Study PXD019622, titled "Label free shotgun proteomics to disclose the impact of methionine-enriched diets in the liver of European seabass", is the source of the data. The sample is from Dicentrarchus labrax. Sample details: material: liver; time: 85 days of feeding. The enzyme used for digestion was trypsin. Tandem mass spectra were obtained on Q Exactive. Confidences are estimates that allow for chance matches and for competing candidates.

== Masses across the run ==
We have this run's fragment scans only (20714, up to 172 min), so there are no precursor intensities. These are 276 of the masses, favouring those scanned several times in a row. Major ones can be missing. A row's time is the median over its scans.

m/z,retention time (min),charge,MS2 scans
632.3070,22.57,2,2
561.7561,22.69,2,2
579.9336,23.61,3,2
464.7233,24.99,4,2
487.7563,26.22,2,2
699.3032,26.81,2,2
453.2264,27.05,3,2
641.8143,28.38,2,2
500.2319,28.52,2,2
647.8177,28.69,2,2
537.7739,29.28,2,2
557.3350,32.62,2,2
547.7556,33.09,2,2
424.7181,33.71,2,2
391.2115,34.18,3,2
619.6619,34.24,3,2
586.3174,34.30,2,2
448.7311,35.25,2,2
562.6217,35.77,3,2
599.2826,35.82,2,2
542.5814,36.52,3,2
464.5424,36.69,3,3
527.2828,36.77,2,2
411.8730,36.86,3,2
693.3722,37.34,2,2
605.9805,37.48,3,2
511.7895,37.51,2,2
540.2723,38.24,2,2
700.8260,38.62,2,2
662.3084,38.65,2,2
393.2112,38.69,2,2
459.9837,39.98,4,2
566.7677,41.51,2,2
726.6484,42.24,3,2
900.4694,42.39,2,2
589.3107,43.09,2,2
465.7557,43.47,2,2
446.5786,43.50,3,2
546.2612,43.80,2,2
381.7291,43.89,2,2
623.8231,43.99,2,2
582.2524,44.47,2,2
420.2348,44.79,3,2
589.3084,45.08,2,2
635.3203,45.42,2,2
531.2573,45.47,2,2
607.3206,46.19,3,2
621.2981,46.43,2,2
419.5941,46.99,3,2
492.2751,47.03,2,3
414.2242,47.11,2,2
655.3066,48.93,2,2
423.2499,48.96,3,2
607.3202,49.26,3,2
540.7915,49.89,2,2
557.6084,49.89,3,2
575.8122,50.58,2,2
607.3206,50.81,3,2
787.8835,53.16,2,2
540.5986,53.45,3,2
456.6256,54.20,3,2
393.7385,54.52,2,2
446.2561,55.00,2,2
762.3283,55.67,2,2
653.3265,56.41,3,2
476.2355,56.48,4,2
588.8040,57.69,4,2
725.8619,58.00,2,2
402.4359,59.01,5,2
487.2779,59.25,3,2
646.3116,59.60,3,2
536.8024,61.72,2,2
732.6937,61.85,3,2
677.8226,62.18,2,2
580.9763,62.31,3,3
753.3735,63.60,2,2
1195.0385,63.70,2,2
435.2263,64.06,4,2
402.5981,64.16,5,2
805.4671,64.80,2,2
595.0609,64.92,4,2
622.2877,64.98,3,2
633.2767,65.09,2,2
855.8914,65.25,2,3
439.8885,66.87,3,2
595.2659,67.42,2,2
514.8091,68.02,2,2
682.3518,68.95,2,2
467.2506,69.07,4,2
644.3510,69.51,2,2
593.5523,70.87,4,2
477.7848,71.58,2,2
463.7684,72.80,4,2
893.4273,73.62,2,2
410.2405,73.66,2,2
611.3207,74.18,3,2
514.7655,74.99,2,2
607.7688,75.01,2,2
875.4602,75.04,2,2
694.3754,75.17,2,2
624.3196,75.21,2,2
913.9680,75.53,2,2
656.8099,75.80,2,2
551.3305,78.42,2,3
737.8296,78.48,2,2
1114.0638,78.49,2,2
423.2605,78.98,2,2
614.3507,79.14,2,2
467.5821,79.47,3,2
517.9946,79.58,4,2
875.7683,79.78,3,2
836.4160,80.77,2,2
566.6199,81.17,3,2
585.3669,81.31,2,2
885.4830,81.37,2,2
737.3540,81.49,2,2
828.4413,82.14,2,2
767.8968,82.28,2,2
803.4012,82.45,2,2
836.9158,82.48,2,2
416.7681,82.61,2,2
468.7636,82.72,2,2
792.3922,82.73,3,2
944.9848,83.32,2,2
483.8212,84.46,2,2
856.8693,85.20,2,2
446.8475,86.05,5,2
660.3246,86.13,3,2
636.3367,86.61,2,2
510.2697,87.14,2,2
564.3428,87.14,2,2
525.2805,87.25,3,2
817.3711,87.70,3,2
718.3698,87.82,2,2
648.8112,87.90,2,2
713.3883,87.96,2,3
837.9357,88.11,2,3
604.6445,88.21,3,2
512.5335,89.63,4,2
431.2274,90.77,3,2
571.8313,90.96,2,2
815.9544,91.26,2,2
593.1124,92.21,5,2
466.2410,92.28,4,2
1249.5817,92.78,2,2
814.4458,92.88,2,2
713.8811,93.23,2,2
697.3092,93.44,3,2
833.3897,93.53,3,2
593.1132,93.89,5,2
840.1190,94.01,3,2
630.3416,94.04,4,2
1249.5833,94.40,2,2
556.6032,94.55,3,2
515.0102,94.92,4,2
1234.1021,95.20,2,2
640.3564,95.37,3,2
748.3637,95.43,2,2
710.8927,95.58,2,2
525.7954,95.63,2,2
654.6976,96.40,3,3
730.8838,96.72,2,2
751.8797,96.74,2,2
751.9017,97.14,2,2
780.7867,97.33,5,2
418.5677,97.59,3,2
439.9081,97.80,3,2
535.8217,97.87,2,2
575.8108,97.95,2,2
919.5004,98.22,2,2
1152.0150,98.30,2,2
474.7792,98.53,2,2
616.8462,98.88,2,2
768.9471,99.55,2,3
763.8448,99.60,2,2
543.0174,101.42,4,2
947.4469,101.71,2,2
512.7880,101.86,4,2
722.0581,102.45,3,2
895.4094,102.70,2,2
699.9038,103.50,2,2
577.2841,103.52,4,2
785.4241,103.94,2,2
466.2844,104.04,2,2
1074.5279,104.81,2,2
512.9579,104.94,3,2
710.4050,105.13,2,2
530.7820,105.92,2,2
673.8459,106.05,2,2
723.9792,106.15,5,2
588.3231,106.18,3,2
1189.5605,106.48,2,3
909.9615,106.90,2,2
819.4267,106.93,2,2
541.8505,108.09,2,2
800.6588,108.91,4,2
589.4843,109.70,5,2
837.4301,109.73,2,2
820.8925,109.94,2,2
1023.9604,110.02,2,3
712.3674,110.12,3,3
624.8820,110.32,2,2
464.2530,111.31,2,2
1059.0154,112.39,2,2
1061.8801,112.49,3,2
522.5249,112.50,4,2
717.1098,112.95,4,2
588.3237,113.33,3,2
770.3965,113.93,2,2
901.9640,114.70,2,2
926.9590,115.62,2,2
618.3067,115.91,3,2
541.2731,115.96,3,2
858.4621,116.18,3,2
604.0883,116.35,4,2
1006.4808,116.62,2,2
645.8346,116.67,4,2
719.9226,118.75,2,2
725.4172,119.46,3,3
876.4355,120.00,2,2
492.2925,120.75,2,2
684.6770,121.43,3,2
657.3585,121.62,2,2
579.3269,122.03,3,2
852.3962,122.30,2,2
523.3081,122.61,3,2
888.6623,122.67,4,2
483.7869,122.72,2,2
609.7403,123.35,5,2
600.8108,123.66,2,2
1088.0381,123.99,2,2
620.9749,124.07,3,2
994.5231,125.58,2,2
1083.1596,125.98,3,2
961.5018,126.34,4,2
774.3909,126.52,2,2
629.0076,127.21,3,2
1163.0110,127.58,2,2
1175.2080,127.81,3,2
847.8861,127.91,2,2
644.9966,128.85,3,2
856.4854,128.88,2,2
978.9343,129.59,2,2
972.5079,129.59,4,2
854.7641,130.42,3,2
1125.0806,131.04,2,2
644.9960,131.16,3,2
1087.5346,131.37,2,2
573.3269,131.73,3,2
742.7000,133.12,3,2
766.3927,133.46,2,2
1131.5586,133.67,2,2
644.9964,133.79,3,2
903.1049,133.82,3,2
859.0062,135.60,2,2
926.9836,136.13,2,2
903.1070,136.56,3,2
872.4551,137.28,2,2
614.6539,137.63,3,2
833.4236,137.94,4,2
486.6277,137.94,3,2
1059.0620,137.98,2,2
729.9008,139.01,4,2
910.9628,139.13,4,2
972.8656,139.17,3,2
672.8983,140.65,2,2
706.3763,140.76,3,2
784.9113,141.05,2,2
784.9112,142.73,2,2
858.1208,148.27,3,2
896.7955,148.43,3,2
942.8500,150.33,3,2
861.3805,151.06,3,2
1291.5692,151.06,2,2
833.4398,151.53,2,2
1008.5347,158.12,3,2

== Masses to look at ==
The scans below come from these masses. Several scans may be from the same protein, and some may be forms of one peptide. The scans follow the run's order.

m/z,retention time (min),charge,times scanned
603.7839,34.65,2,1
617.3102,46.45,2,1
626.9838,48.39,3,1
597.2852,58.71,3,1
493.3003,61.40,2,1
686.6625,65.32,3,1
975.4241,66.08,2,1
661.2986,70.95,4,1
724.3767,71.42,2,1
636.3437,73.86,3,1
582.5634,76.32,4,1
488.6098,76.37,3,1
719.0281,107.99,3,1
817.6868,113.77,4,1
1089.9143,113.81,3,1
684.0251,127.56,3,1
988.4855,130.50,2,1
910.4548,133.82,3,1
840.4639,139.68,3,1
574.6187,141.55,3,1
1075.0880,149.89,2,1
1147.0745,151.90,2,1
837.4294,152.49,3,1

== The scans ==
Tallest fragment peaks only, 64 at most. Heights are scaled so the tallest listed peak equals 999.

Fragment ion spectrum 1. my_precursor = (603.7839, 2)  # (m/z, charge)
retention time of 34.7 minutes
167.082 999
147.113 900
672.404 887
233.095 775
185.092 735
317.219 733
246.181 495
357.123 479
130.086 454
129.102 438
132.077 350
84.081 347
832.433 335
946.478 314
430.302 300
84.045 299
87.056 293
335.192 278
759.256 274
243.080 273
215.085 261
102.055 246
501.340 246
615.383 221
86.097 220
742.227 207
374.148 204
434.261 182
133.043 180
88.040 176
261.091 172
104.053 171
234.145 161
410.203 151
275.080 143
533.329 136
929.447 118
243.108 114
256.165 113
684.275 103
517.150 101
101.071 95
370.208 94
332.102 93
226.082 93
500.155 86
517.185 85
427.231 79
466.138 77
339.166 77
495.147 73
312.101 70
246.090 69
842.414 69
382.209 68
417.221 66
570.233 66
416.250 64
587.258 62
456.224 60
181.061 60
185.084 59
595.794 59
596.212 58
Peptide call: EMNC(cam)GNALAVK
Conf.: 0.99
Protein: Soluble scavenger receptor cysteine-rich domain-containing protein SSC5D (LOC127367859, A0A8C4EB76)
What each peak is: y(1) 147.113, y(7) 672.404, a(2) 233.095, y(3) 317.219, y(2) 246.181, b(3)-18 357.123, y(1)-17 130.086, y(1)-18 129.102, imm(K-17) 84.081, y(8) 832.433, y(9) 946.478, y(4) 430.302, imm(E-18) 84.045, imm(N) 87.056, b(7)-18 759.256, b(2)-18 243.080, a(1) 102.055, y(5) 501.340, y(6) 615.383, imm(L/I) 86.097, imm(C(cam)) 133.043, b(2) 261.091, imm(M) 104.053, internal-NC(cam) 275.080, y(9)-17 929.447, internal-GNA 243.108, internal-ALA 256.165, b(4)-18 517.150, internal-NALA 370.208, internal-NC(cam)G 332.102, internal-MN 246.090

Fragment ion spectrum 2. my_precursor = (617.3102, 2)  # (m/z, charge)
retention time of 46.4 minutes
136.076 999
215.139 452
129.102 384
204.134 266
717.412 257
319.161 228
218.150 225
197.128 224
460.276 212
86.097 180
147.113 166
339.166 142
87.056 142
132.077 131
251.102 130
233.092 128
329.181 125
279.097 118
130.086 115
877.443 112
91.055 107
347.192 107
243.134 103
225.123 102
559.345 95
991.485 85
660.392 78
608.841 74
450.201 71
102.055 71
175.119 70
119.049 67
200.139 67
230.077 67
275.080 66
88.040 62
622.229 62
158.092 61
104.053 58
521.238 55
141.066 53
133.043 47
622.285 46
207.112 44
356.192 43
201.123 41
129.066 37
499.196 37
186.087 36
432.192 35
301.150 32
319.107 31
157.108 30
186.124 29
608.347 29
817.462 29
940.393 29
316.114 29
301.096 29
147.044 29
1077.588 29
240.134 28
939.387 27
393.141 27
Peptide call: ELNC(cam)GTVLEAK
Conf.: 0.99
Protein: Soluble scavenger receptor cysteine-rich domain-containing protein SSC5D (LOC127367859, A0A8C4EB76)
What each peak is: a(2) 215.139, y(1)-18 129.102, y(7) 717.412, y(2) 218.150, y(4) 460.276, imm(L/I) 86.097, y(1) 147.113, b(3)-18 339.166, imm(N) 87.056, a(3) 329.181, y(1)-17 130.086, y(8) 877.443, y(3) 347.192, b(2) 243.134, b(2)-18 225.123, y(5) 559.345, y(9) 991.485, y(6) 660.392, a(1) 102.055, y(2)-18 200.139, imm(C(cam)) 133.043, y(2)-17 201.123, b(4)-18 499.196, internal-C(cam)GT 319.107, internal-C(cam)GT-18 301.096

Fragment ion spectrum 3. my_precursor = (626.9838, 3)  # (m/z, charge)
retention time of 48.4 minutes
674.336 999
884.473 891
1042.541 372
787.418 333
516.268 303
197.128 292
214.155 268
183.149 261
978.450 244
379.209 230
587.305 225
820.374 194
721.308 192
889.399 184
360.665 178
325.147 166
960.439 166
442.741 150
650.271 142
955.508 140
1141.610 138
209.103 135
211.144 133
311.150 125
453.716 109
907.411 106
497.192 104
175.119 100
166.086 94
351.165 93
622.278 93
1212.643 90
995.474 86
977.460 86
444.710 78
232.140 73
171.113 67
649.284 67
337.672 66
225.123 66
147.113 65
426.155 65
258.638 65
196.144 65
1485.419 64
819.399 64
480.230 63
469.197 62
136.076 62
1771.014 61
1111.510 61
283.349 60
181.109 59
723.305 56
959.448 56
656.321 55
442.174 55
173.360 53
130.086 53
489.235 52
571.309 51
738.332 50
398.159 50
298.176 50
Peptide call: QLGC(cam)AHAVSAPLSAHFGR
Conf.: 0.99
Protein: Soluble scavenger receptor cysteine-rich domain-containing protein SSC5D (LOC127367859, A0A8C4EB76)
What each peak is: y(6) 674.336, y(8) 884.473, y(10) 1042.541, y(7) 787.418, y(4) 516.268, a(2) 214.155, internal-PL-28 183.149, b(10)-17 978.450, y(3) 379.209, y(5) 587.305, b(8)-17 820.374, b(7)-17 721.308, b(7)-18^2+ 360.665, b(6)-18^2+ 325.147, y(8)^2+ 442.741, b(6)-17 650.271, y(9) 955.508, y(11) 1141.610, internal-AH 209.103, internal-PL 211.144, b(9)-18^2+ 453.716, b(9)-17 907.411, y(1) 175.119, y(12) 1212.643, b(10) 995.474, b(10)-18 977.460, y(2) 232.140, internal-LG 171.113, b(6)-18 649.284, y(6)^2+ 337.672, b(2)-17 225.123, internal-GC(cam)AH 426.155, y(4)^2+ 258.638, y(16)^2+ 819.399, internal-AH-28 181.109, y(6)-18 656.321, b(4)-17 442.174, b(10)-18^2+ 489.235, y(11)^2+ 571.309, b(7) 738.332, internal-PLS 298.176

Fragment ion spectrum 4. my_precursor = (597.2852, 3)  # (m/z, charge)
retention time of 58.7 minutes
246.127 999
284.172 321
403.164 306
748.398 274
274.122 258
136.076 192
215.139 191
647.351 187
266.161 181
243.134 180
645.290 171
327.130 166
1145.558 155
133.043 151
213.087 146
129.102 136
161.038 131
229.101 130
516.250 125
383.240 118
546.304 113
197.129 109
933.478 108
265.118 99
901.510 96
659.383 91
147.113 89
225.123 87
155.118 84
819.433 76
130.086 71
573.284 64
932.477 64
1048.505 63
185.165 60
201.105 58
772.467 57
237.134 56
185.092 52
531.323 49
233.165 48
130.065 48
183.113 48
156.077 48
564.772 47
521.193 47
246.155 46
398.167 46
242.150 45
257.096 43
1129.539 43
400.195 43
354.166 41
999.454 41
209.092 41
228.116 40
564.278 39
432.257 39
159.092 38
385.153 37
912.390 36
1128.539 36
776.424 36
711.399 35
Peptide call: C(cam)IELEPDNATTYVHK
Conf.: 0.99
Protein: Mitochondrial import receptor subunit TOM70 (A0A8C4GQS6)
What each peak is: a(2) 246.127, y(2) 284.172, b(3) 403.164, y(6) 748.398, b(2) 274.122, imm(Y) 136.076, internal-IE-28 215.139, y(5) 647.351, y(2)-18 266.161, internal-IE 243.134, b(5) 645.290, internal-PDN 327.130, y(10) 1145.558, a(1) 133.043, internal-PD 213.087, y(1)-18 129.102, b(4) 516.250, y(3) 383.240, y(4) 546.304, y(8) 933.478, internal-TY 265.118, y(1) 147.113, internal-IE-18 225.123, y(7) 819.433, y(1)-17 130.086, y(10)^2+ 573.284, y(9) 1048.505, internal-VH 237.134, internal-PD-28 185.092, y(10)-17^2+ 564.772, internal-PDNA 398.167, y(10)-17 M+1 1129.539, internal-YVH 400.195, y(10)-18^2+ 564.278, b(3)-18 385.153, y(10)-17 1128.539

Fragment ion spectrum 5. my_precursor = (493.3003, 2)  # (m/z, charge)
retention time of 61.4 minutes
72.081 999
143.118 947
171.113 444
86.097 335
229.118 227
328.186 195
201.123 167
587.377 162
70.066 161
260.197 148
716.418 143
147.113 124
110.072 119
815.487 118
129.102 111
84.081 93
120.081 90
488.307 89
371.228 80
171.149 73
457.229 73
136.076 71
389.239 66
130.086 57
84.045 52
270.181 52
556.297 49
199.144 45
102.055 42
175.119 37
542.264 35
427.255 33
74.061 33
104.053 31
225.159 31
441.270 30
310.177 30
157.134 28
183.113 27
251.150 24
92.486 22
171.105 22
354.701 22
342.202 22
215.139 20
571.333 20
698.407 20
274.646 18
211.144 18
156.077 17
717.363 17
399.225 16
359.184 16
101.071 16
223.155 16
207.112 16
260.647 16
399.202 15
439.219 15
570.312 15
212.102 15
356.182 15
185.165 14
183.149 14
Peptide call: AVVEVVEIK
Conf.: 0.99
Protein: Starch-binding domain-containing protein 1 (stbd1, A0A8C4GWW7)
What each peak is: imm(V) 72.081, a(2) 143.118, b(2) 171.113, imm(L/I) 86.097, internal-VE 229.118, internal-VVE 328.186, internal-VE-28 201.123, y(5) 587.377, y(2) 260.197, y(6) 716.418, y(1) 147.113, y(7) 815.487, y(1)-18 129.102, imm(K-17) 84.081, y(4) 488.307, y(3)-18 371.228, internal-VV-28 171.149, internal-EVVE 457.229, y(3) 389.239, y(1)-17 130.086, imm(E-18) 84.045, b(3) 270.181, internal-VV 199.144, imm(E) 102.055, internal-VVEV 427.255, internal-VVEI 441.270, internal-VVE-18 310.177, internal-VEI 342.202, y(6)-18 698.407, b(4) 399.225

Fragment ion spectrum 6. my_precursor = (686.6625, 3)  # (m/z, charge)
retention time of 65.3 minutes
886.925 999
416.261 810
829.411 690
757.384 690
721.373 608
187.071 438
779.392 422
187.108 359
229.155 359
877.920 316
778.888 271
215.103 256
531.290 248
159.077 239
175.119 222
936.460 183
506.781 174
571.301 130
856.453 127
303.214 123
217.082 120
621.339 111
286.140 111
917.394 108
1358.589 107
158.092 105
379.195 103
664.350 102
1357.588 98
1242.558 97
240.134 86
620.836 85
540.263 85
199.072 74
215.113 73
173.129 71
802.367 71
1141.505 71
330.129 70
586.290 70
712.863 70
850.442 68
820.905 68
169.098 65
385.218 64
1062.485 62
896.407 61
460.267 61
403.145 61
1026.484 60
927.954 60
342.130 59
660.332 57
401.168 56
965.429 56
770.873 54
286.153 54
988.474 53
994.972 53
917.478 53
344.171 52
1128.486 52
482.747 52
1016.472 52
Peptide call: ADVDTDNSVERVPEDLAGR
Conf.: 0.99
Protein: Soluble scavenger receptor cysteine-rich domain-containing protein SSC5D (LOC127367859, A0A8C4EB76)
What each peak is: y(16)^2+ 886.925, y(4) 416.261, y(15)^2+ 829.411, y(7) 757.384, y(13)^2+ 721.373, b(2) 187.071, y(14)^2+ M+1 779.392, internal-SV 187.108, y(16)-18^2+ 877.920, y(14)^2+ 778.888, internal-DV 215.103, y(5) 531.290, a(2) 159.077, y(1) 175.119, y(17)^2+ 936.460, y(9)^2+ 506.781, y(10)^2+ 571.301, y(8) 856.453, internal-DT 217.082, y(11)^2+ M+1 621.339, b(3) 286.140, b(9) 917.394, y(1)-17 158.092, y(7)^2+ 379.195, y(12)^2+ 664.350, y(11)^2+ 620.836, internal-DT-18 199.072, y(2)-17 215.113, internal-DVD 330.129, y(13)-17^2+ 712.863, y(15)-17^2+ 820.905, internal-SV-18 169.098, internal-VER 385.218, y(17)-17^2+ 927.954, internal-PED 342.130, y(6) 660.332, b(4) 401.168, y(3)-17 286.153

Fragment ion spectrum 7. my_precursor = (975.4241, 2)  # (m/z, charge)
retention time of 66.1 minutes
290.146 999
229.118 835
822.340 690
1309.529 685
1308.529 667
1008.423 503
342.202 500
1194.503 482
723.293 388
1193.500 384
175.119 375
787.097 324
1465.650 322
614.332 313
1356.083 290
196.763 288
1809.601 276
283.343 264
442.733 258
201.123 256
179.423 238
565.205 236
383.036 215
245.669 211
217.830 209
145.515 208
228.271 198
Peptide call: VELYHN(deam)GQWGTVC(cam)DDR
Conf.: 0.98
Protein: Soluble scavenger receptor cysteine-rich domain-containing protein SSC5D (LOC127367859, A0A8C4EB76)
What each peak is: y(2) 290.146, b(2) 229.118, y(7) 822.340, y(11) M+1 1309.529, y(11) 1308.529, y(8) 1008.423, b(3) 342.202, y(10) M+1 1194.503, y(12)^2+ 723.293, y(10) 1193.500, y(1) 175.119, a(2) 201.123, y(4) 565.205

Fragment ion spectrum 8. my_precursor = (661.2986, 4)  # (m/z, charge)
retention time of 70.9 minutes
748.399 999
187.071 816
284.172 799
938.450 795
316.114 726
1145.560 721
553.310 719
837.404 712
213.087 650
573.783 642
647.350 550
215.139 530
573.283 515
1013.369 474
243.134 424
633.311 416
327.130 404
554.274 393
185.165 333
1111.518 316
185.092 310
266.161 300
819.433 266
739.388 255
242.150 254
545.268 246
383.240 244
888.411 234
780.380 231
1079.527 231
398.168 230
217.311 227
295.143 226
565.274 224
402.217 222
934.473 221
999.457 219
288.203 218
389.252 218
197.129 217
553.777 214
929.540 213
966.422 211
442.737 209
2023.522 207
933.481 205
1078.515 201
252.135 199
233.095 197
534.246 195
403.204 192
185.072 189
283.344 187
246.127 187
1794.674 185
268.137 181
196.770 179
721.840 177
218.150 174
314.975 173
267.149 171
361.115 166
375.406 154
Relative to scan 4, this peptide measures about 852.33 Da heavier. Shared peaks include scan 4's y(2), y(3), y(5), y(6), y(7), y(8), y(10) and y(10)^2+.
Peptide call: ADEMYDKC(cam)IELEPDNATTYVHK
Conf.: 0.90
Protein: Mitochondrial import receptor subunit TOM70 (A0A8C4GQS6)
What each peak is: y(6) 748.399, b(2) 187.071, y(2) 284.172, b(3) 316.114, y(10) 1145.560, y(10)^2+ M+1 573.783, y(5) 647.350, y(10)^2+ 573.283, b(8) 1013.369, internal-PDN 327.130, y(2)-18 266.161, y(7) 819.433, y(3) 383.240, internal-PDNA 398.168, internal-KC(cam)I 402.217, y(8) 933.481

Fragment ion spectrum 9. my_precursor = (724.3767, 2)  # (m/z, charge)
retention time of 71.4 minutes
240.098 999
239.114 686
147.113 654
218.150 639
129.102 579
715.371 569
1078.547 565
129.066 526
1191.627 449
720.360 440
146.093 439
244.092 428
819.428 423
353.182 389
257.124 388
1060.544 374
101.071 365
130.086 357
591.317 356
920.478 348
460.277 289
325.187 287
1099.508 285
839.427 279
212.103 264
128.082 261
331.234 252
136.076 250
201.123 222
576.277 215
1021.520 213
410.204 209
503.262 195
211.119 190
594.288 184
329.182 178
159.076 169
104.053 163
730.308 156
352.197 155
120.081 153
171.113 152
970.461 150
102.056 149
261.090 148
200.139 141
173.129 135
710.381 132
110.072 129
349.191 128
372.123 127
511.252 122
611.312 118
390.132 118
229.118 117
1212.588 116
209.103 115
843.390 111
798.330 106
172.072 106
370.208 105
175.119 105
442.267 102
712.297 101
Peptide call: QQLGTTVEMEIAK
Conf.: 0.99
Protein: Tropomodulin 2 (tmod2, A0A8C4IL84)
What each peak is: b(2)-17 240.098, b(2)-18 239.114, y(1) 147.113, y(2) 218.150, y(1)-18 129.102, precursor-18^2+ 715.371, y(10) 1078.547, y(11) 1191.627, y(6) 720.360, y(7) 819.428, b(3)-17 353.182, b(2) 257.124, a(1) 101.071, y(1)-17 130.086, y(5) 591.317, y(8) 920.478, y(4) 460.277, b(10)-18 1099.508, b(8)-18 839.427, y(3) 331.234, y(2)-17 201.123, y(9) 1021.520, b(4)-17 410.204, internal-GT 159.076, imm(M) 104.053, b(3)-18 352.197, internal-LG 171.113, b(9)-18 970.461, imm(E) 102.056, internal-EM 261.090, y(2)-18 200.139, b(7)-18 710.381, internal-EME-18 372.123, b(5)-17 511.252, b(6)-18 611.312, internal-EME 390.132, internal-VE 229.118, b(11)-18 1212.588, b(3) 370.208, y(4)-18 442.267

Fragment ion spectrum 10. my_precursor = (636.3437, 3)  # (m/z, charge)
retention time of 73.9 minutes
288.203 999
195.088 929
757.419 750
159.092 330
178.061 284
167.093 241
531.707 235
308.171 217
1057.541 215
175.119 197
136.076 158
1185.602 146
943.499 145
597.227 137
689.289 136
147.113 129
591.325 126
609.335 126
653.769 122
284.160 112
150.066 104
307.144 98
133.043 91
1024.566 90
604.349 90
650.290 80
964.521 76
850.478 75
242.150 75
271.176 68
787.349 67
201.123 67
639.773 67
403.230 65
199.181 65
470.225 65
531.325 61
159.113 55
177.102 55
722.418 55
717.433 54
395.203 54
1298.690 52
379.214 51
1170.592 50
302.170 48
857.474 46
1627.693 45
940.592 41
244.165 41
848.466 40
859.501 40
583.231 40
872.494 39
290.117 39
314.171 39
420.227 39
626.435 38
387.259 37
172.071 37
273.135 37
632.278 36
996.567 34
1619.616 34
Peptide call: GHISTLLQNWPEKDIR
Conf.: 0.99
Protein: Malic enzyme (me1, A0A8C4ECX1)
What each peak is: y(2) 288.203, b(2) 195.088, y(6) 757.419, imm(W) 159.092, a(2) 167.093, b(3) 308.171, y(8) 1057.541, y(1) 175.119, y(9) 1185.602, y(7) 943.499, b(6)-18 591.325, b(6) 609.335, internal-IST-18 284.160, b(9) 964.521, b(8) 850.478, internal-LQ 242.150, y(2)-17 271.176, internal-IS 201.123, y(3) 403.230, internal-PEKD 470.225, y(4) 531.325, b(7) 722.418, b(4) 395.203, y(10) 1298.690, y(6)^2+ 379.214, internal-IST 302.170

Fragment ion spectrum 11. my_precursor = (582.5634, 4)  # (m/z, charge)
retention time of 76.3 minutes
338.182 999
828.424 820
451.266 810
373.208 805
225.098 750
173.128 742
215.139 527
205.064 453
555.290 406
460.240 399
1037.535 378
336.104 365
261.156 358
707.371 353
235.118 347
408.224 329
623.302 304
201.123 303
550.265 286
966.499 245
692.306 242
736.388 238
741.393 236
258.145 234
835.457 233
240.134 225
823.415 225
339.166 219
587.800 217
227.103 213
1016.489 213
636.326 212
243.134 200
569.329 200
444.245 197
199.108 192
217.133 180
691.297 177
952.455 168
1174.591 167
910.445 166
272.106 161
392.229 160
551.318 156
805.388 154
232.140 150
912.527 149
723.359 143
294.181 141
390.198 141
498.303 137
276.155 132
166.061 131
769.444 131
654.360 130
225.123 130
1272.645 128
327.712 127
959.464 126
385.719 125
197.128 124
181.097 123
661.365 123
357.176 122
Peptide call: LEKPTISLSSPHAMVIYSPEK
Conf.: 0.99
Protein: Soluble scavenger receptor cysteine-rich domain-containing protein SSC5D (LOC127367859, A0A8C4EB76)
What each peak is: y(3) 373.208, a(2) 215.139, y(4) 460.240, y(9) 1037.535, y(5) 623.302, y(8) 966.499, y(6) 736.388, y(2)-18 258.145, y(7) 835.457, y(15)^2+ 823.415, y(10)^2+ 587.800, y(11)^2+ 636.326, b(2) 243.134, b(5) 569.329, y(10) 1174.591, b(5)-18 551.318, y(13)^2+ 723.359, y(2) 276.155, b(7) 769.444, b(2)-18 225.123
Probable co-eluting peptide: M(ox)GMSSVFFNK [z=2] - b(2) 205.064, y(2) 261.156, b(3) 336.104, y(3) 408.224, y(4) 555.290, y(5) 654.360, y(6) 741.393, y(7) 828.424, y(8) 959.464, y(9) 1016.489

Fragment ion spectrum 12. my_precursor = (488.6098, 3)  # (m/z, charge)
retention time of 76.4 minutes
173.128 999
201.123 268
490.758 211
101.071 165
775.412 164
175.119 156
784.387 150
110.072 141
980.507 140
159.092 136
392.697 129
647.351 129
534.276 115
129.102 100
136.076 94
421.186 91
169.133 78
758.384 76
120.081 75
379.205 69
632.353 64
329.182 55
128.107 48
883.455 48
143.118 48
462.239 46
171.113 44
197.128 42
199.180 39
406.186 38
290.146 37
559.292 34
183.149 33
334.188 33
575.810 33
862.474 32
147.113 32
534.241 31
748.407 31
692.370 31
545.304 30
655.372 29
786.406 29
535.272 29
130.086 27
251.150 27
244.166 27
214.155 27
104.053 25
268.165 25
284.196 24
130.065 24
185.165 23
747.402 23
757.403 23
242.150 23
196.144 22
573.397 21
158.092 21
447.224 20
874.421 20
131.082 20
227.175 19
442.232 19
Peptide call: TVLGLPVHLQAC(cam)R
Conf.: 0.99
Protein: Claudin (LOC127363161, A0A8C4DFQ9)
What each peak is: a(2) 173.128, b(2) 201.123, y(8)^2+ 490.758, imm(Q) 101.071, y(1) 175.119, y(6) 784.387, imm(H) 110.072, y(8) 980.507, y(6)^2+ 392.697, internal-PV-28 169.133, y(11)^2+ 632.353, y(7) 883.455, internal-LG-28 143.118, internal-LG 171.113, internal-PV 197.128, y(3) 406.186, internal-PVH 334.188, y(10)^2+ 575.810, y(4) 534.241, internal-HL 251.150, internal-LQ-28 214.155, internal-GLP 268.165, internal-LGL 284.196, internal-LQ 242.150, y(1)-17 158.092, y(7)^2+ 442.232

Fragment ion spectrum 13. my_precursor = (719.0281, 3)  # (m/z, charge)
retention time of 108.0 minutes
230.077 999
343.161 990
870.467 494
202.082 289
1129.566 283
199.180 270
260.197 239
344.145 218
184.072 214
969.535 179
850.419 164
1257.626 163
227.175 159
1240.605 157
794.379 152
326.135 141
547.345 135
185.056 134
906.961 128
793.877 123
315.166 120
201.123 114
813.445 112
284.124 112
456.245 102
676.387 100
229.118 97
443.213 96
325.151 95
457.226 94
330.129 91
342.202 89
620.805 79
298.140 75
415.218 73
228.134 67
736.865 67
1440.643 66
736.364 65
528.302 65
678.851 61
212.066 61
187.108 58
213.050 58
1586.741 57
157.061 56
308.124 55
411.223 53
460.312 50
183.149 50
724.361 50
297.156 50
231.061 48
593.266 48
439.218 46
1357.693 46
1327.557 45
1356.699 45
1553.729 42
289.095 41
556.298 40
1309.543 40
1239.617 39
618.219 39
Peptide call: NDILLDDVQC(cam)VGHESSILK
Conf.: 0.99
Protein: Soluble scavenger receptor cysteine-rich domain-containing protein SSC5D (LOC127367859, A0A8C4EB76)
What each peak is: b(2) 230.077, b(3) 343.161, y(8) 870.467, a(2) 202.082, y(10) 1129.566, internal-IL-28 199.180, y(2) 260.197, internal-LDD 344.145, y(9) 969.535, y(15)^2+ 850.419, y(11) 1257.626, internal-IL 227.175, y(11)-17 1240.605, y(14)^2+ M+1 794.379, b(3)-17 326.135, y(5) 547.345, y(16)^2+ 906.961, y(14)^2+ 793.877, a(3) 315.166, internal-SI 201.123, y(7) 813.445, b(4) 456.245, y(6) 676.387, internal-DI 229.118, internal-LDDV 443.213, b(3)-18 325.151, internal-LLDD 457.226, internal-DDV 330.129, internal-DIL 342.202, y(11)-17^2+ 620.805, internal-VQ 228.134, y(13)^2+ M+1 736.865, y(13)^2+ 736.364, y(12)^2+ 678.851, b(2)-18 212.066, b(2)-17 213.050, y(14) 1586.741, y(4) 460.312, internal-DD 231.061, b(4)-17 439.218, y(12) M+1 1357.693, y(12) 1356.699, internal-QC(cam) 289.095, y(11)-18 1239.617

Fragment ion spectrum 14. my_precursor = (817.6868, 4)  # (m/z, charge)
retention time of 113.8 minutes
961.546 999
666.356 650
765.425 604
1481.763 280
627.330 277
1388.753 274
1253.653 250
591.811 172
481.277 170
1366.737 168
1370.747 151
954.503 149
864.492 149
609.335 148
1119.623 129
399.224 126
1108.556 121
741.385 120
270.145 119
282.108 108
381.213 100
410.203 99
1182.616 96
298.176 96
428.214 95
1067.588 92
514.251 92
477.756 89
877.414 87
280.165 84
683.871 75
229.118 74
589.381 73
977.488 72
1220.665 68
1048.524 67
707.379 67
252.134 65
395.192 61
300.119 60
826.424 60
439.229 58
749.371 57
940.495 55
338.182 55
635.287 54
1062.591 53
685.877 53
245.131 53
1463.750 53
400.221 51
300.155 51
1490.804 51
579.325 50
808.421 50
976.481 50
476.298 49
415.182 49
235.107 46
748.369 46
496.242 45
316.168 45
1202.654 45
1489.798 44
Peptide call: KPIHLSYDIDAIDPSITPATGTPVVGGLTYR
Conf.: 0.99
Protein: Arginase (arg1, A0A8C4DTM0)
What each peak is: y(9) 961.546, y(6) 666.356, y(7) 765.425, b(13) 1481.763, b(11)^2+ 627.330, y(14) 1388.753, b(11) 1253.653, b(10)^2+ 591.811, y(9)^2+ 481.277, b(12) 1366.737, y(14)-18 1370.747, b(8) 954.503, y(8) 864.492, y(5) 609.335, y(11) 1119.623, internal-PSIT 399.224, b(13)^2+ 741.385, internal-TPA 270.145, internal-DPS-18 282.108, b(10) 1182.616, internal-PSI 298.176, internal-PATGT 428.214, b(9) 1067.588, b(8)^2+ 477.756, internal-PSI-18 280.165, b(12)^2+ 683.871, internal-DI 229.118, b(5) 589.381, y(12) 1220.665, internal-TPA-18 252.134, internal-DPS 300.119, y(3) 439.229, b(17)^2+ 940.495, y(2) 338.182, y(10) 1062.591, y(14)-18^2+ 685.877, b(13)-18 1463.750, internal-IDA 300.155, y(15) M+1 1490.804, b(4) 476.298, internal-DIDA 415.182, y(12)-18 1202.654, y(15) 1489.798

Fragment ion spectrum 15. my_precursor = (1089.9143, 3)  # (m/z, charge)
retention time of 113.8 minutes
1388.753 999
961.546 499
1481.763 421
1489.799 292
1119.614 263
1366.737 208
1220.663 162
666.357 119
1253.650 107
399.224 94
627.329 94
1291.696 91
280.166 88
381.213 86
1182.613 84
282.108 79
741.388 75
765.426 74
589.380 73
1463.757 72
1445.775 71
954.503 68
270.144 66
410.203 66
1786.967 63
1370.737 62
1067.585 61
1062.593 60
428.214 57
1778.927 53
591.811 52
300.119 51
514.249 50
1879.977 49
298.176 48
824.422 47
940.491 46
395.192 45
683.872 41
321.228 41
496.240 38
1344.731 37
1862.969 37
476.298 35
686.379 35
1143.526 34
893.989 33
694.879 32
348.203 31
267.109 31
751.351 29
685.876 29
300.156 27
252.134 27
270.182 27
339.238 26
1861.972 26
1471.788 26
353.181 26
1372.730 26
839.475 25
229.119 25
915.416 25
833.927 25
The same neutral mass as scan 14, at another charge and at about the same time. Shared peaks include scan 14's y(6), y(7), y(9), y(10), y(11), y(12), y(14) and y(15).
Peptide call: KPIHLSYDIDAIDPSITPATGTPVVGGLTYR
Conf.: 0.99
Protein: Arginase (arg1, A0A8C4DTM0)
What each peak is: y(14) 1388.753, y(9) 961.546, b(13) 1481.763, y(15) 1489.799, y(11) 1119.614, b(12) 1366.737, y(12) 1220.663, y(6) 666.357, b(11) 1253.650, internal-PSIT 399.224, b(11)^2+ 627.329, y(13) 1291.696, internal-PSI-18 280.166, b(10) 1182.613, internal-DPS-18 282.108, b(13)^2+ 741.388, y(7) 765.426, b(5) 589.380, b(13)-18 1463.757, b(8) 954.503, internal-TPA 270.144, y(18) 1786.967, y(14)-18 1370.737, b(9) 1067.585, y(10) 1062.593, internal-PATGT 428.214, b(16) 1778.927, b(10)^2+ 591.811, internal-DPS 300.119, b(17) 1879.977, internal-PSI 298.176, b(15)-18^2+ 824.422, b(17)^2+ 940.491, b(12)^2+ 683.872, b(3)-18 321.228, b(17)-18 M+1 1862.969, b(4) 476.298, y(14)-18^2+ M+1 686.379, y(18)^2+ 893.989, y(14)^2+ 694.879, internal-PIH 348.203, y(14)-18^2+ 685.876, internal-IDA 300.156, internal-TPA-18 252.134, b(3) 339.238, b(17)-18 1861.972, y(15)-18 1471.788, b(7) 839.475, internal-DI 229.119

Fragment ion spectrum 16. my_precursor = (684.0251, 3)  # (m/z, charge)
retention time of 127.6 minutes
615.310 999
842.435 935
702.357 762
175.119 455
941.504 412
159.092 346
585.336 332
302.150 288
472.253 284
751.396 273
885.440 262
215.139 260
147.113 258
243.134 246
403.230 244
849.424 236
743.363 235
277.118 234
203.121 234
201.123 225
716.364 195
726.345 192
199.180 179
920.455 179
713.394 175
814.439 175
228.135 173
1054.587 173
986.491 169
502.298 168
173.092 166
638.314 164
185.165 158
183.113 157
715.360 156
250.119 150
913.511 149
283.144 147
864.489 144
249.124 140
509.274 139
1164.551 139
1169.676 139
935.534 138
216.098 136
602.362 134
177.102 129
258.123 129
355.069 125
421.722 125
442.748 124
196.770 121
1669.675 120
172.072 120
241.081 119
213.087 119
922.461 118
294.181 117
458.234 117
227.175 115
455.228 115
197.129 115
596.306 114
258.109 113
Peptide call: ATFYLLIGNATAAQPDLDR
Conf.: 0.90
Protein: Mitochondrial import receptor subunit TOM70 (A0A8C4GQS6)
What each peak is: y(5) 615.310, y(1) 175.119, b(3)-18 302.150, y(8) 885.440, y(3) 403.230, y(6) 743.363, y(6)-17 726.345, y(9) 986.491, b(2) 173.092, b(5) 596.306

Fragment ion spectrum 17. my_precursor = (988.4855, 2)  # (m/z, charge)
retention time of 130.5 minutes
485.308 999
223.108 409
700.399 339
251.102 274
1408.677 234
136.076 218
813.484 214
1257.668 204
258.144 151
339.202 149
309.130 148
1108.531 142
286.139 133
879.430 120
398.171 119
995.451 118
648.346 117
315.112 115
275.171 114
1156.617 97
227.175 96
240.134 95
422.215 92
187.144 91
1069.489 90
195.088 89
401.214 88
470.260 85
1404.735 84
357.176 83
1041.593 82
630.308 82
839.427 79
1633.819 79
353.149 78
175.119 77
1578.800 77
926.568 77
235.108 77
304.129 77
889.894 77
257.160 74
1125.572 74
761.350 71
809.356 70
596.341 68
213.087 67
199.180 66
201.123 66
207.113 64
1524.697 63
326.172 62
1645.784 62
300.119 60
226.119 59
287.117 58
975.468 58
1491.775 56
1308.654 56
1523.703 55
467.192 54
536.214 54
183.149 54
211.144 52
Peptide call: SYFSSFTDDIISQPLQK
Conf.: 0.99
Protein: Mitochondrial import receptor subunit TOM70 (A0A8C4GQS6)
What each peak is: y(4) 485.308, a(2) 223.108, y(6) 700.399, b(2) 251.102, imm(Y) 136.076, y(7) 813.484, y(11) 1257.668, y(2)-17 258.144, internal-QPL 339.202, b(3) 398.171, y(2) 275.171, y(10) 1156.617, internal-II 227.175, y(12) 1404.735, y(9) 1041.593, y(14) 1578.800, y(8) 926.568, internal-FS 235.108, y(2)-18 257.160, y(5)-17 596.341, internal-II-28 199.180, internal-IS 201.123, internal-FS-28 207.113, internal-QP 226.119, y(13) 1491.775, b(4)-18 467.192, internal-PL-28 183.149, internal-PL 211.144

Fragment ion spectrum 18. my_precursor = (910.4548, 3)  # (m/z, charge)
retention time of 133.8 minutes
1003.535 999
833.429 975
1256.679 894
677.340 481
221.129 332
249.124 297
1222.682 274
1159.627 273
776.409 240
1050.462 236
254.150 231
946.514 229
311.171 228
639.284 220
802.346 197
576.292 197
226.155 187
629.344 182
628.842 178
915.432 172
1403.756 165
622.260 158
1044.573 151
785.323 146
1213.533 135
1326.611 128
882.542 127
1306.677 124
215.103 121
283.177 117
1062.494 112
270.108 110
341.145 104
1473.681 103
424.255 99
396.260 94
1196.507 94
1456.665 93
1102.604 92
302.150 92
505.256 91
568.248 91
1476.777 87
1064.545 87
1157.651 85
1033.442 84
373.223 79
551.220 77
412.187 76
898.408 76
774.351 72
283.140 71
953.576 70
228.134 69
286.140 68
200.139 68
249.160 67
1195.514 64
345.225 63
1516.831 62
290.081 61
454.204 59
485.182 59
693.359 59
Peptide call: TFYPGQGNNAYIFPGVGLGVTAC(cam)AVR
Conf.: 0.99
Protein: Malic enzyme (me1, A0A8C4ECX1)
What each peak is: y(10) 1003.535, y(8) 833.429, y(13) 1256.679, y(6) 677.340, a(2) 221.129, b(2) 249.124, y(12) 1159.627, y(7) 776.409, b(10) 1050.462, internal-PGV 254.150, y(9) 946.514, internal-PGVG 311.171, y(5) 576.292, y(13)^2+ M+1 629.344, y(13)^2+ 628.842, y(14) 1403.756, b(11) 1213.533, b(12) 1326.611, b(13) 1473.681, internal-PGVGL 424.255, b(11)-17 1196.507, b(13)-17 1456.665, y(11) 1102.604, internal-FPG 302.150, y(4) 505.256, internal-PGQGNN 568.248, b(10)-17 1033.442, b(3) 412.187, internal-PGQ 283.140, internal-GLG 228.134, b(11)-18 1195.514, y(3) 345.225, y(15) 1516.831, internal-PGQGN 454.204

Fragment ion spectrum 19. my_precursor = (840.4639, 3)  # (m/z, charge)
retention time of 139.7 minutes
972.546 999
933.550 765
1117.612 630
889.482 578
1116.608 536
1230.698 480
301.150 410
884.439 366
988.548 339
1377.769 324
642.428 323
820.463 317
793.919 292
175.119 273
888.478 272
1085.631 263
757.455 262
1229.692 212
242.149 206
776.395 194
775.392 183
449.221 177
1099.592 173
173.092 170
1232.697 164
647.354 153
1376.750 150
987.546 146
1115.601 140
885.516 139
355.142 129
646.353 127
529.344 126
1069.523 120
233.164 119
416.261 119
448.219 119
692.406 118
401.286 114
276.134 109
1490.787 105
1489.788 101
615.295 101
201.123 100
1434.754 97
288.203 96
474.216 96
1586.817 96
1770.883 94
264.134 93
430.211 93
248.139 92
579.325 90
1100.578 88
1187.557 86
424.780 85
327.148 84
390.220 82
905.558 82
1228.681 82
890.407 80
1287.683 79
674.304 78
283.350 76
Peptide call: LQLGTHGLLPPC(cam)FISQDIQLLR
Conf.: 0.99
Protein: Malic enzyme (me1, A0A8C4ECX1)
What each peak is: y(8) 972.546, b(9) 933.550, y(5) 642.428, b(8) 820.463, y(13)^2+ 793.919, y(1) 175.119, y(9) 1085.631, y(6) 757.455, b(2) 242.149, y(10) 1232.697, y(7) 885.516, internal-PPC(cam) 355.142, y(4) 529.344, y(3) 401.286, y(12) M+1 1490.787, y(12) 1489.788, internal-PPC(cam)FI 615.295, internal-IS 201.123, b(13) 1434.754, y(2) 288.203, a(9) 905.558, b(12) 1287.683

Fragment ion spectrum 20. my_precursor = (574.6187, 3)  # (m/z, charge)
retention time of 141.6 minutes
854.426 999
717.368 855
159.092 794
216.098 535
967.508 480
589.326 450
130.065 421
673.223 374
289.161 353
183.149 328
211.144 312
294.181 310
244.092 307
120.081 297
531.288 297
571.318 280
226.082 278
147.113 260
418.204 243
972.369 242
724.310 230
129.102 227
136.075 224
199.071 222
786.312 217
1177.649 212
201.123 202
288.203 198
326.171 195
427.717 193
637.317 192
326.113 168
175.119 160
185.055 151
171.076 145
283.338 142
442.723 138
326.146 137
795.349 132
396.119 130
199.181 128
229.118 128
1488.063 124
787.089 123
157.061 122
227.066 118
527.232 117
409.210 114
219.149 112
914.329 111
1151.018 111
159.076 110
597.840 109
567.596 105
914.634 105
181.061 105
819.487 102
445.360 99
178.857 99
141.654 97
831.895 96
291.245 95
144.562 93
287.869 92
Peptide call: NEWDPLLHWIENR
Conf.: 0.99
Protein: ATP synthase mitochondrial F1 complex assembly factor 2 (ATPAF2, E6ZGN3)
What each peak is: y(6) 854.426, y(5) 717.368, imm(W) 159.092, a(2) 216.098, y(7) 967.508, y(9)^2+ 589.326, y(2) 289.161, internal-PL-28 183.149, internal-PL 211.144, b(2) 244.092, y(4) 531.288, b(2)-18 226.082, y(3) 418.204, y(9) 1177.649, internal-DPL 326.171, y(6)^2+ 427.717, y(1) 175.119, b(2)-17 227.066

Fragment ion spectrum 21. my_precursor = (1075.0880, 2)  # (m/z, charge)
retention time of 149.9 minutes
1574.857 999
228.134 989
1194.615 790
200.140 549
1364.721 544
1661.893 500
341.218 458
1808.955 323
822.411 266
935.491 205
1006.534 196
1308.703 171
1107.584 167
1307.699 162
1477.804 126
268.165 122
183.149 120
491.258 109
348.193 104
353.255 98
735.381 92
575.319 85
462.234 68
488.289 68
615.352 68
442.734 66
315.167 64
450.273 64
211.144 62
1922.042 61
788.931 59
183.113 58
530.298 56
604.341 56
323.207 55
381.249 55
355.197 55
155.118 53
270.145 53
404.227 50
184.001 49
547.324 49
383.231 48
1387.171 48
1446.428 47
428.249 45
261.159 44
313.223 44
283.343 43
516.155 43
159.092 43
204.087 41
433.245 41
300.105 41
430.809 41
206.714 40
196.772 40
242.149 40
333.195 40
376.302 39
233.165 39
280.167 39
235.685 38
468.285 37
Peptide call: unidentified

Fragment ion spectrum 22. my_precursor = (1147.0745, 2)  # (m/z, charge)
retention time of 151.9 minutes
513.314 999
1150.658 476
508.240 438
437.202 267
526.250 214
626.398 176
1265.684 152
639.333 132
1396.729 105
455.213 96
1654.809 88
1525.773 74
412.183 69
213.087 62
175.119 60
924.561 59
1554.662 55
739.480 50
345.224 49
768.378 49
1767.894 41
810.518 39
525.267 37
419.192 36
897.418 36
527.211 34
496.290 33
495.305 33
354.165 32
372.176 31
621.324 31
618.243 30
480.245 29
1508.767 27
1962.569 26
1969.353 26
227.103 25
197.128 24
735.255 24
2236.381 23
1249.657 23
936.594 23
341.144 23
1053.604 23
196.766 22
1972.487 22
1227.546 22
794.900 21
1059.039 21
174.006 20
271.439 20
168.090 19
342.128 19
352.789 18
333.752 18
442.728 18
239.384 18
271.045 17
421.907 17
Peptide call: (pyro)-QLETALEEMDPENALLPAGLR
Conf.: 0.99
Protein: Tropomodulin 2 (tmod2, A0A8C4IL84)
What each peak is: y(5) 513.314, y(11) 1150.658, b(5)-18 508.240, b(4)-18 437.202, b(5) 526.250, y(6) 626.398, y(12) 1265.684, b(6) 639.333, y(13) 1396.729, b(4) 455.213, y(15) 1654.809, y(14) 1525.773, internal-PENA 412.183, internal-DP 213.087, y(1) 175.119, y(9) 924.561, b(14) 1554.662, y(7) 739.480, y(3) 345.224, b(7) 768.378, y(16) 1767.894, y(8) 810.518, internal-PENAL 525.267, b(8) 897.418, y(5)-17 496.290, b(3) 354.165, internal-LEE 372.176, b(6)-18 621.324, internal-PE 227.103, a(2) 197.128, internal-PEN 341.144, y(10) 1053.604, internal-DPE 342.128

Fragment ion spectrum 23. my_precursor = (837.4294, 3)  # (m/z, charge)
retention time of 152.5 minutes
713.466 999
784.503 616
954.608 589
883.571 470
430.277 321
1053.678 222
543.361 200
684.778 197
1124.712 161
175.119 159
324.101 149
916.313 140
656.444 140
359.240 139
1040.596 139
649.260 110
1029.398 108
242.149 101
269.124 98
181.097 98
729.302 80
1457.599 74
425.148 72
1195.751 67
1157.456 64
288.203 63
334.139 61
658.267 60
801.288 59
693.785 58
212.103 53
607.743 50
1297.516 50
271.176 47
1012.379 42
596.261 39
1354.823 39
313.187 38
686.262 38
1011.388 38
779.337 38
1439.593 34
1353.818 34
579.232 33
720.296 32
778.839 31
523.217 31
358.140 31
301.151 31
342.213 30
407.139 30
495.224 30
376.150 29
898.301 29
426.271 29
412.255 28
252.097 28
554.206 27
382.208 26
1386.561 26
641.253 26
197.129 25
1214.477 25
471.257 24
Peptide call: YC(cam)TFNDDIQGTAAVAVAGLLAALR
Conf.: 0.99
Protein: Malic enzyme (me1, A0A8C4ECX1)
What each peak is: y(7) 713.466, y(8) 784.503, y(10) 954.608, y(9) 883.571, y(4) 430.277, y(11) 1053.678, y(5) 543.361, y(12) 1124.712, y(1) 175.119, b(2) 324.101, b(7) 916.313, y(6) 656.444, y(3) 359.240, b(8) 1029.398, internal-IQ 242.149, b(13) 1457.599, b(3) 425.148, y(13) 1195.751, b(9) 1157.456, y(2) 288.203, a(5) 658.267, b(6) 801.288, b(11)-18 1297.516, y(2)-17 271.176, b(8)-17 1012.379, y(15) M+1 1354.823, internal-AAVA 313.187, b(5) 686.262, b(8)-18 1011.388, b(13)-18 1439.593, y(15) 1353.818, internal-GTAA 301.151, y(3)-17 342.213, b(3)-18 407.139, b(7)-18 898.301, b(4)-18 554.206, b(12) 1386.561, b(10) 1214.477

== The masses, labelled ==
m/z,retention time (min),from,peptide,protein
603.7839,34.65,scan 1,EMNC(cam)GNALAVK,Soluble scavenger receptor cysteine-rich domain-containing protein SSC5D (A0A8C4EB76)
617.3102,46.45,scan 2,ELNC(cam)GTVLEAK,Soluble scavenger receptor cysteine-rich domain-containing protein SSC5D (A0A8C4EB76)
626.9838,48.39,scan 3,QLGC(cam)AHAVSAPLSAHFGR,Soluble scavenger receptor cysteine-rich domain-containing protein SSC5D (A0A8C4EB76)
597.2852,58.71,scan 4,C(cam)IELEPDNATTYVHK,Mitochondrial import receptor subunit TOM70 (A0A8C4GQS6)
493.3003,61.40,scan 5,AVVEVVEIK,stbd1
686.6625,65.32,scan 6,ADVDTDNSVERVPEDLAGR,Soluble scavenger receptor cysteine-rich domain-containing protein SSC5D (A0A8C4EB76)
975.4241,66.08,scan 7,VELYHN(deam)GQWGTVC(cam)DDR,Soluble scavenger receptor cysteine-rich domain-containing protein SSC5D (A0A8C4EB76)
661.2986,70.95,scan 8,ADEMYDKC(cam)IELEPDNATTYVHK,Mitochondrial import receptor subunit TOM70 (A0A8C4GQS6)
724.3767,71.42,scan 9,QQLGTTVEMEIAK,tmod2
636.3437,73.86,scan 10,GHISTLLQNWPEKDIR,me1
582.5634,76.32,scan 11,LEKPTISLSSPHAMVIYSPEK,Soluble scavenger receptor cysteine-rich domain-containing protein SSC5D (A0A8C4EB76)
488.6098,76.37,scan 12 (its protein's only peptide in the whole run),TVLGLPVHLQAC(cam)R,Claudin (A0A8C4DFQ9) (rests on one peptide)
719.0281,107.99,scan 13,NDILLDDVQC(cam)VGHESSILK,Soluble scavenger receptor cysteine-rich domain-containing protein SSC5D (A0A8C4EB76)
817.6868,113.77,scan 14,KPIHLSYDIDAIDPSITPATGTPVVGGLTYR,arg1
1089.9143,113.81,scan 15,KPIHLSYDIDAIDPSITPATGTPVVGGLTYR,arg1
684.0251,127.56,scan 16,ATFYLLIGNATAAQPDLDR,Mitochondrial import receptor subunit TOM70 (A0A8C4GQS6)
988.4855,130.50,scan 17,SYFSSFTDDIISQPLQK,Mitochondrial import receptor subunit TOM70 (A0A8C4GQS6)
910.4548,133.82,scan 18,TFYPGQGNNAYIFPGVGLGVTAC(cam)AVR,me1
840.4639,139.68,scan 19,LQLGTHGLLPPC(cam)FISQDIQLLR,me1
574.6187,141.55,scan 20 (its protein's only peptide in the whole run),NEWDPLLHWIENR,ATPAF2 (rests on one peptide)
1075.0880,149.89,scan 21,unassigned,-
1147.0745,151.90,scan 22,(pyro)-QLETALEEMDPENALLPAGLR,tmod2
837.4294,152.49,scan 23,YC(cam)TFNDDIQGTAAVAVAGLLAALR,me1

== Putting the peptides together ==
- Scans 1, 2, 3, 6, 7, 11 and 13: 7 peptides of Soluble scavenger receptor cysteine-rich domain-containing protein SSC5D (LOC127367859, A0A8C4EB76). These scans cover residues 74-84, 94-112, 250-265, 277-287, 884-901, 1046-1066 and 1240-1258 of its 1270 residues.
- Scans 4, 8, 16 and 17: 4 peptides of Mitochondrial import receptor subunit TOM70 (A0A8C4GQS6). These scans cover residues 228-244, 305-323 and 464-485 of its 577 residues.
- Scans 9 and 22: 2 peptides of Tropomodulin 2 (tmod2, A0A8C4IL84). These scans cover residues 62-82 and 321-333 of its 377 residues.
- Scans 10, 18, 19 and 23: 4 peptides of Malic enzyme (me1, A0A8C4ECX1). These scans cover residues 53-74, 148-163, 280-303 and 463-488 of its 588 residues.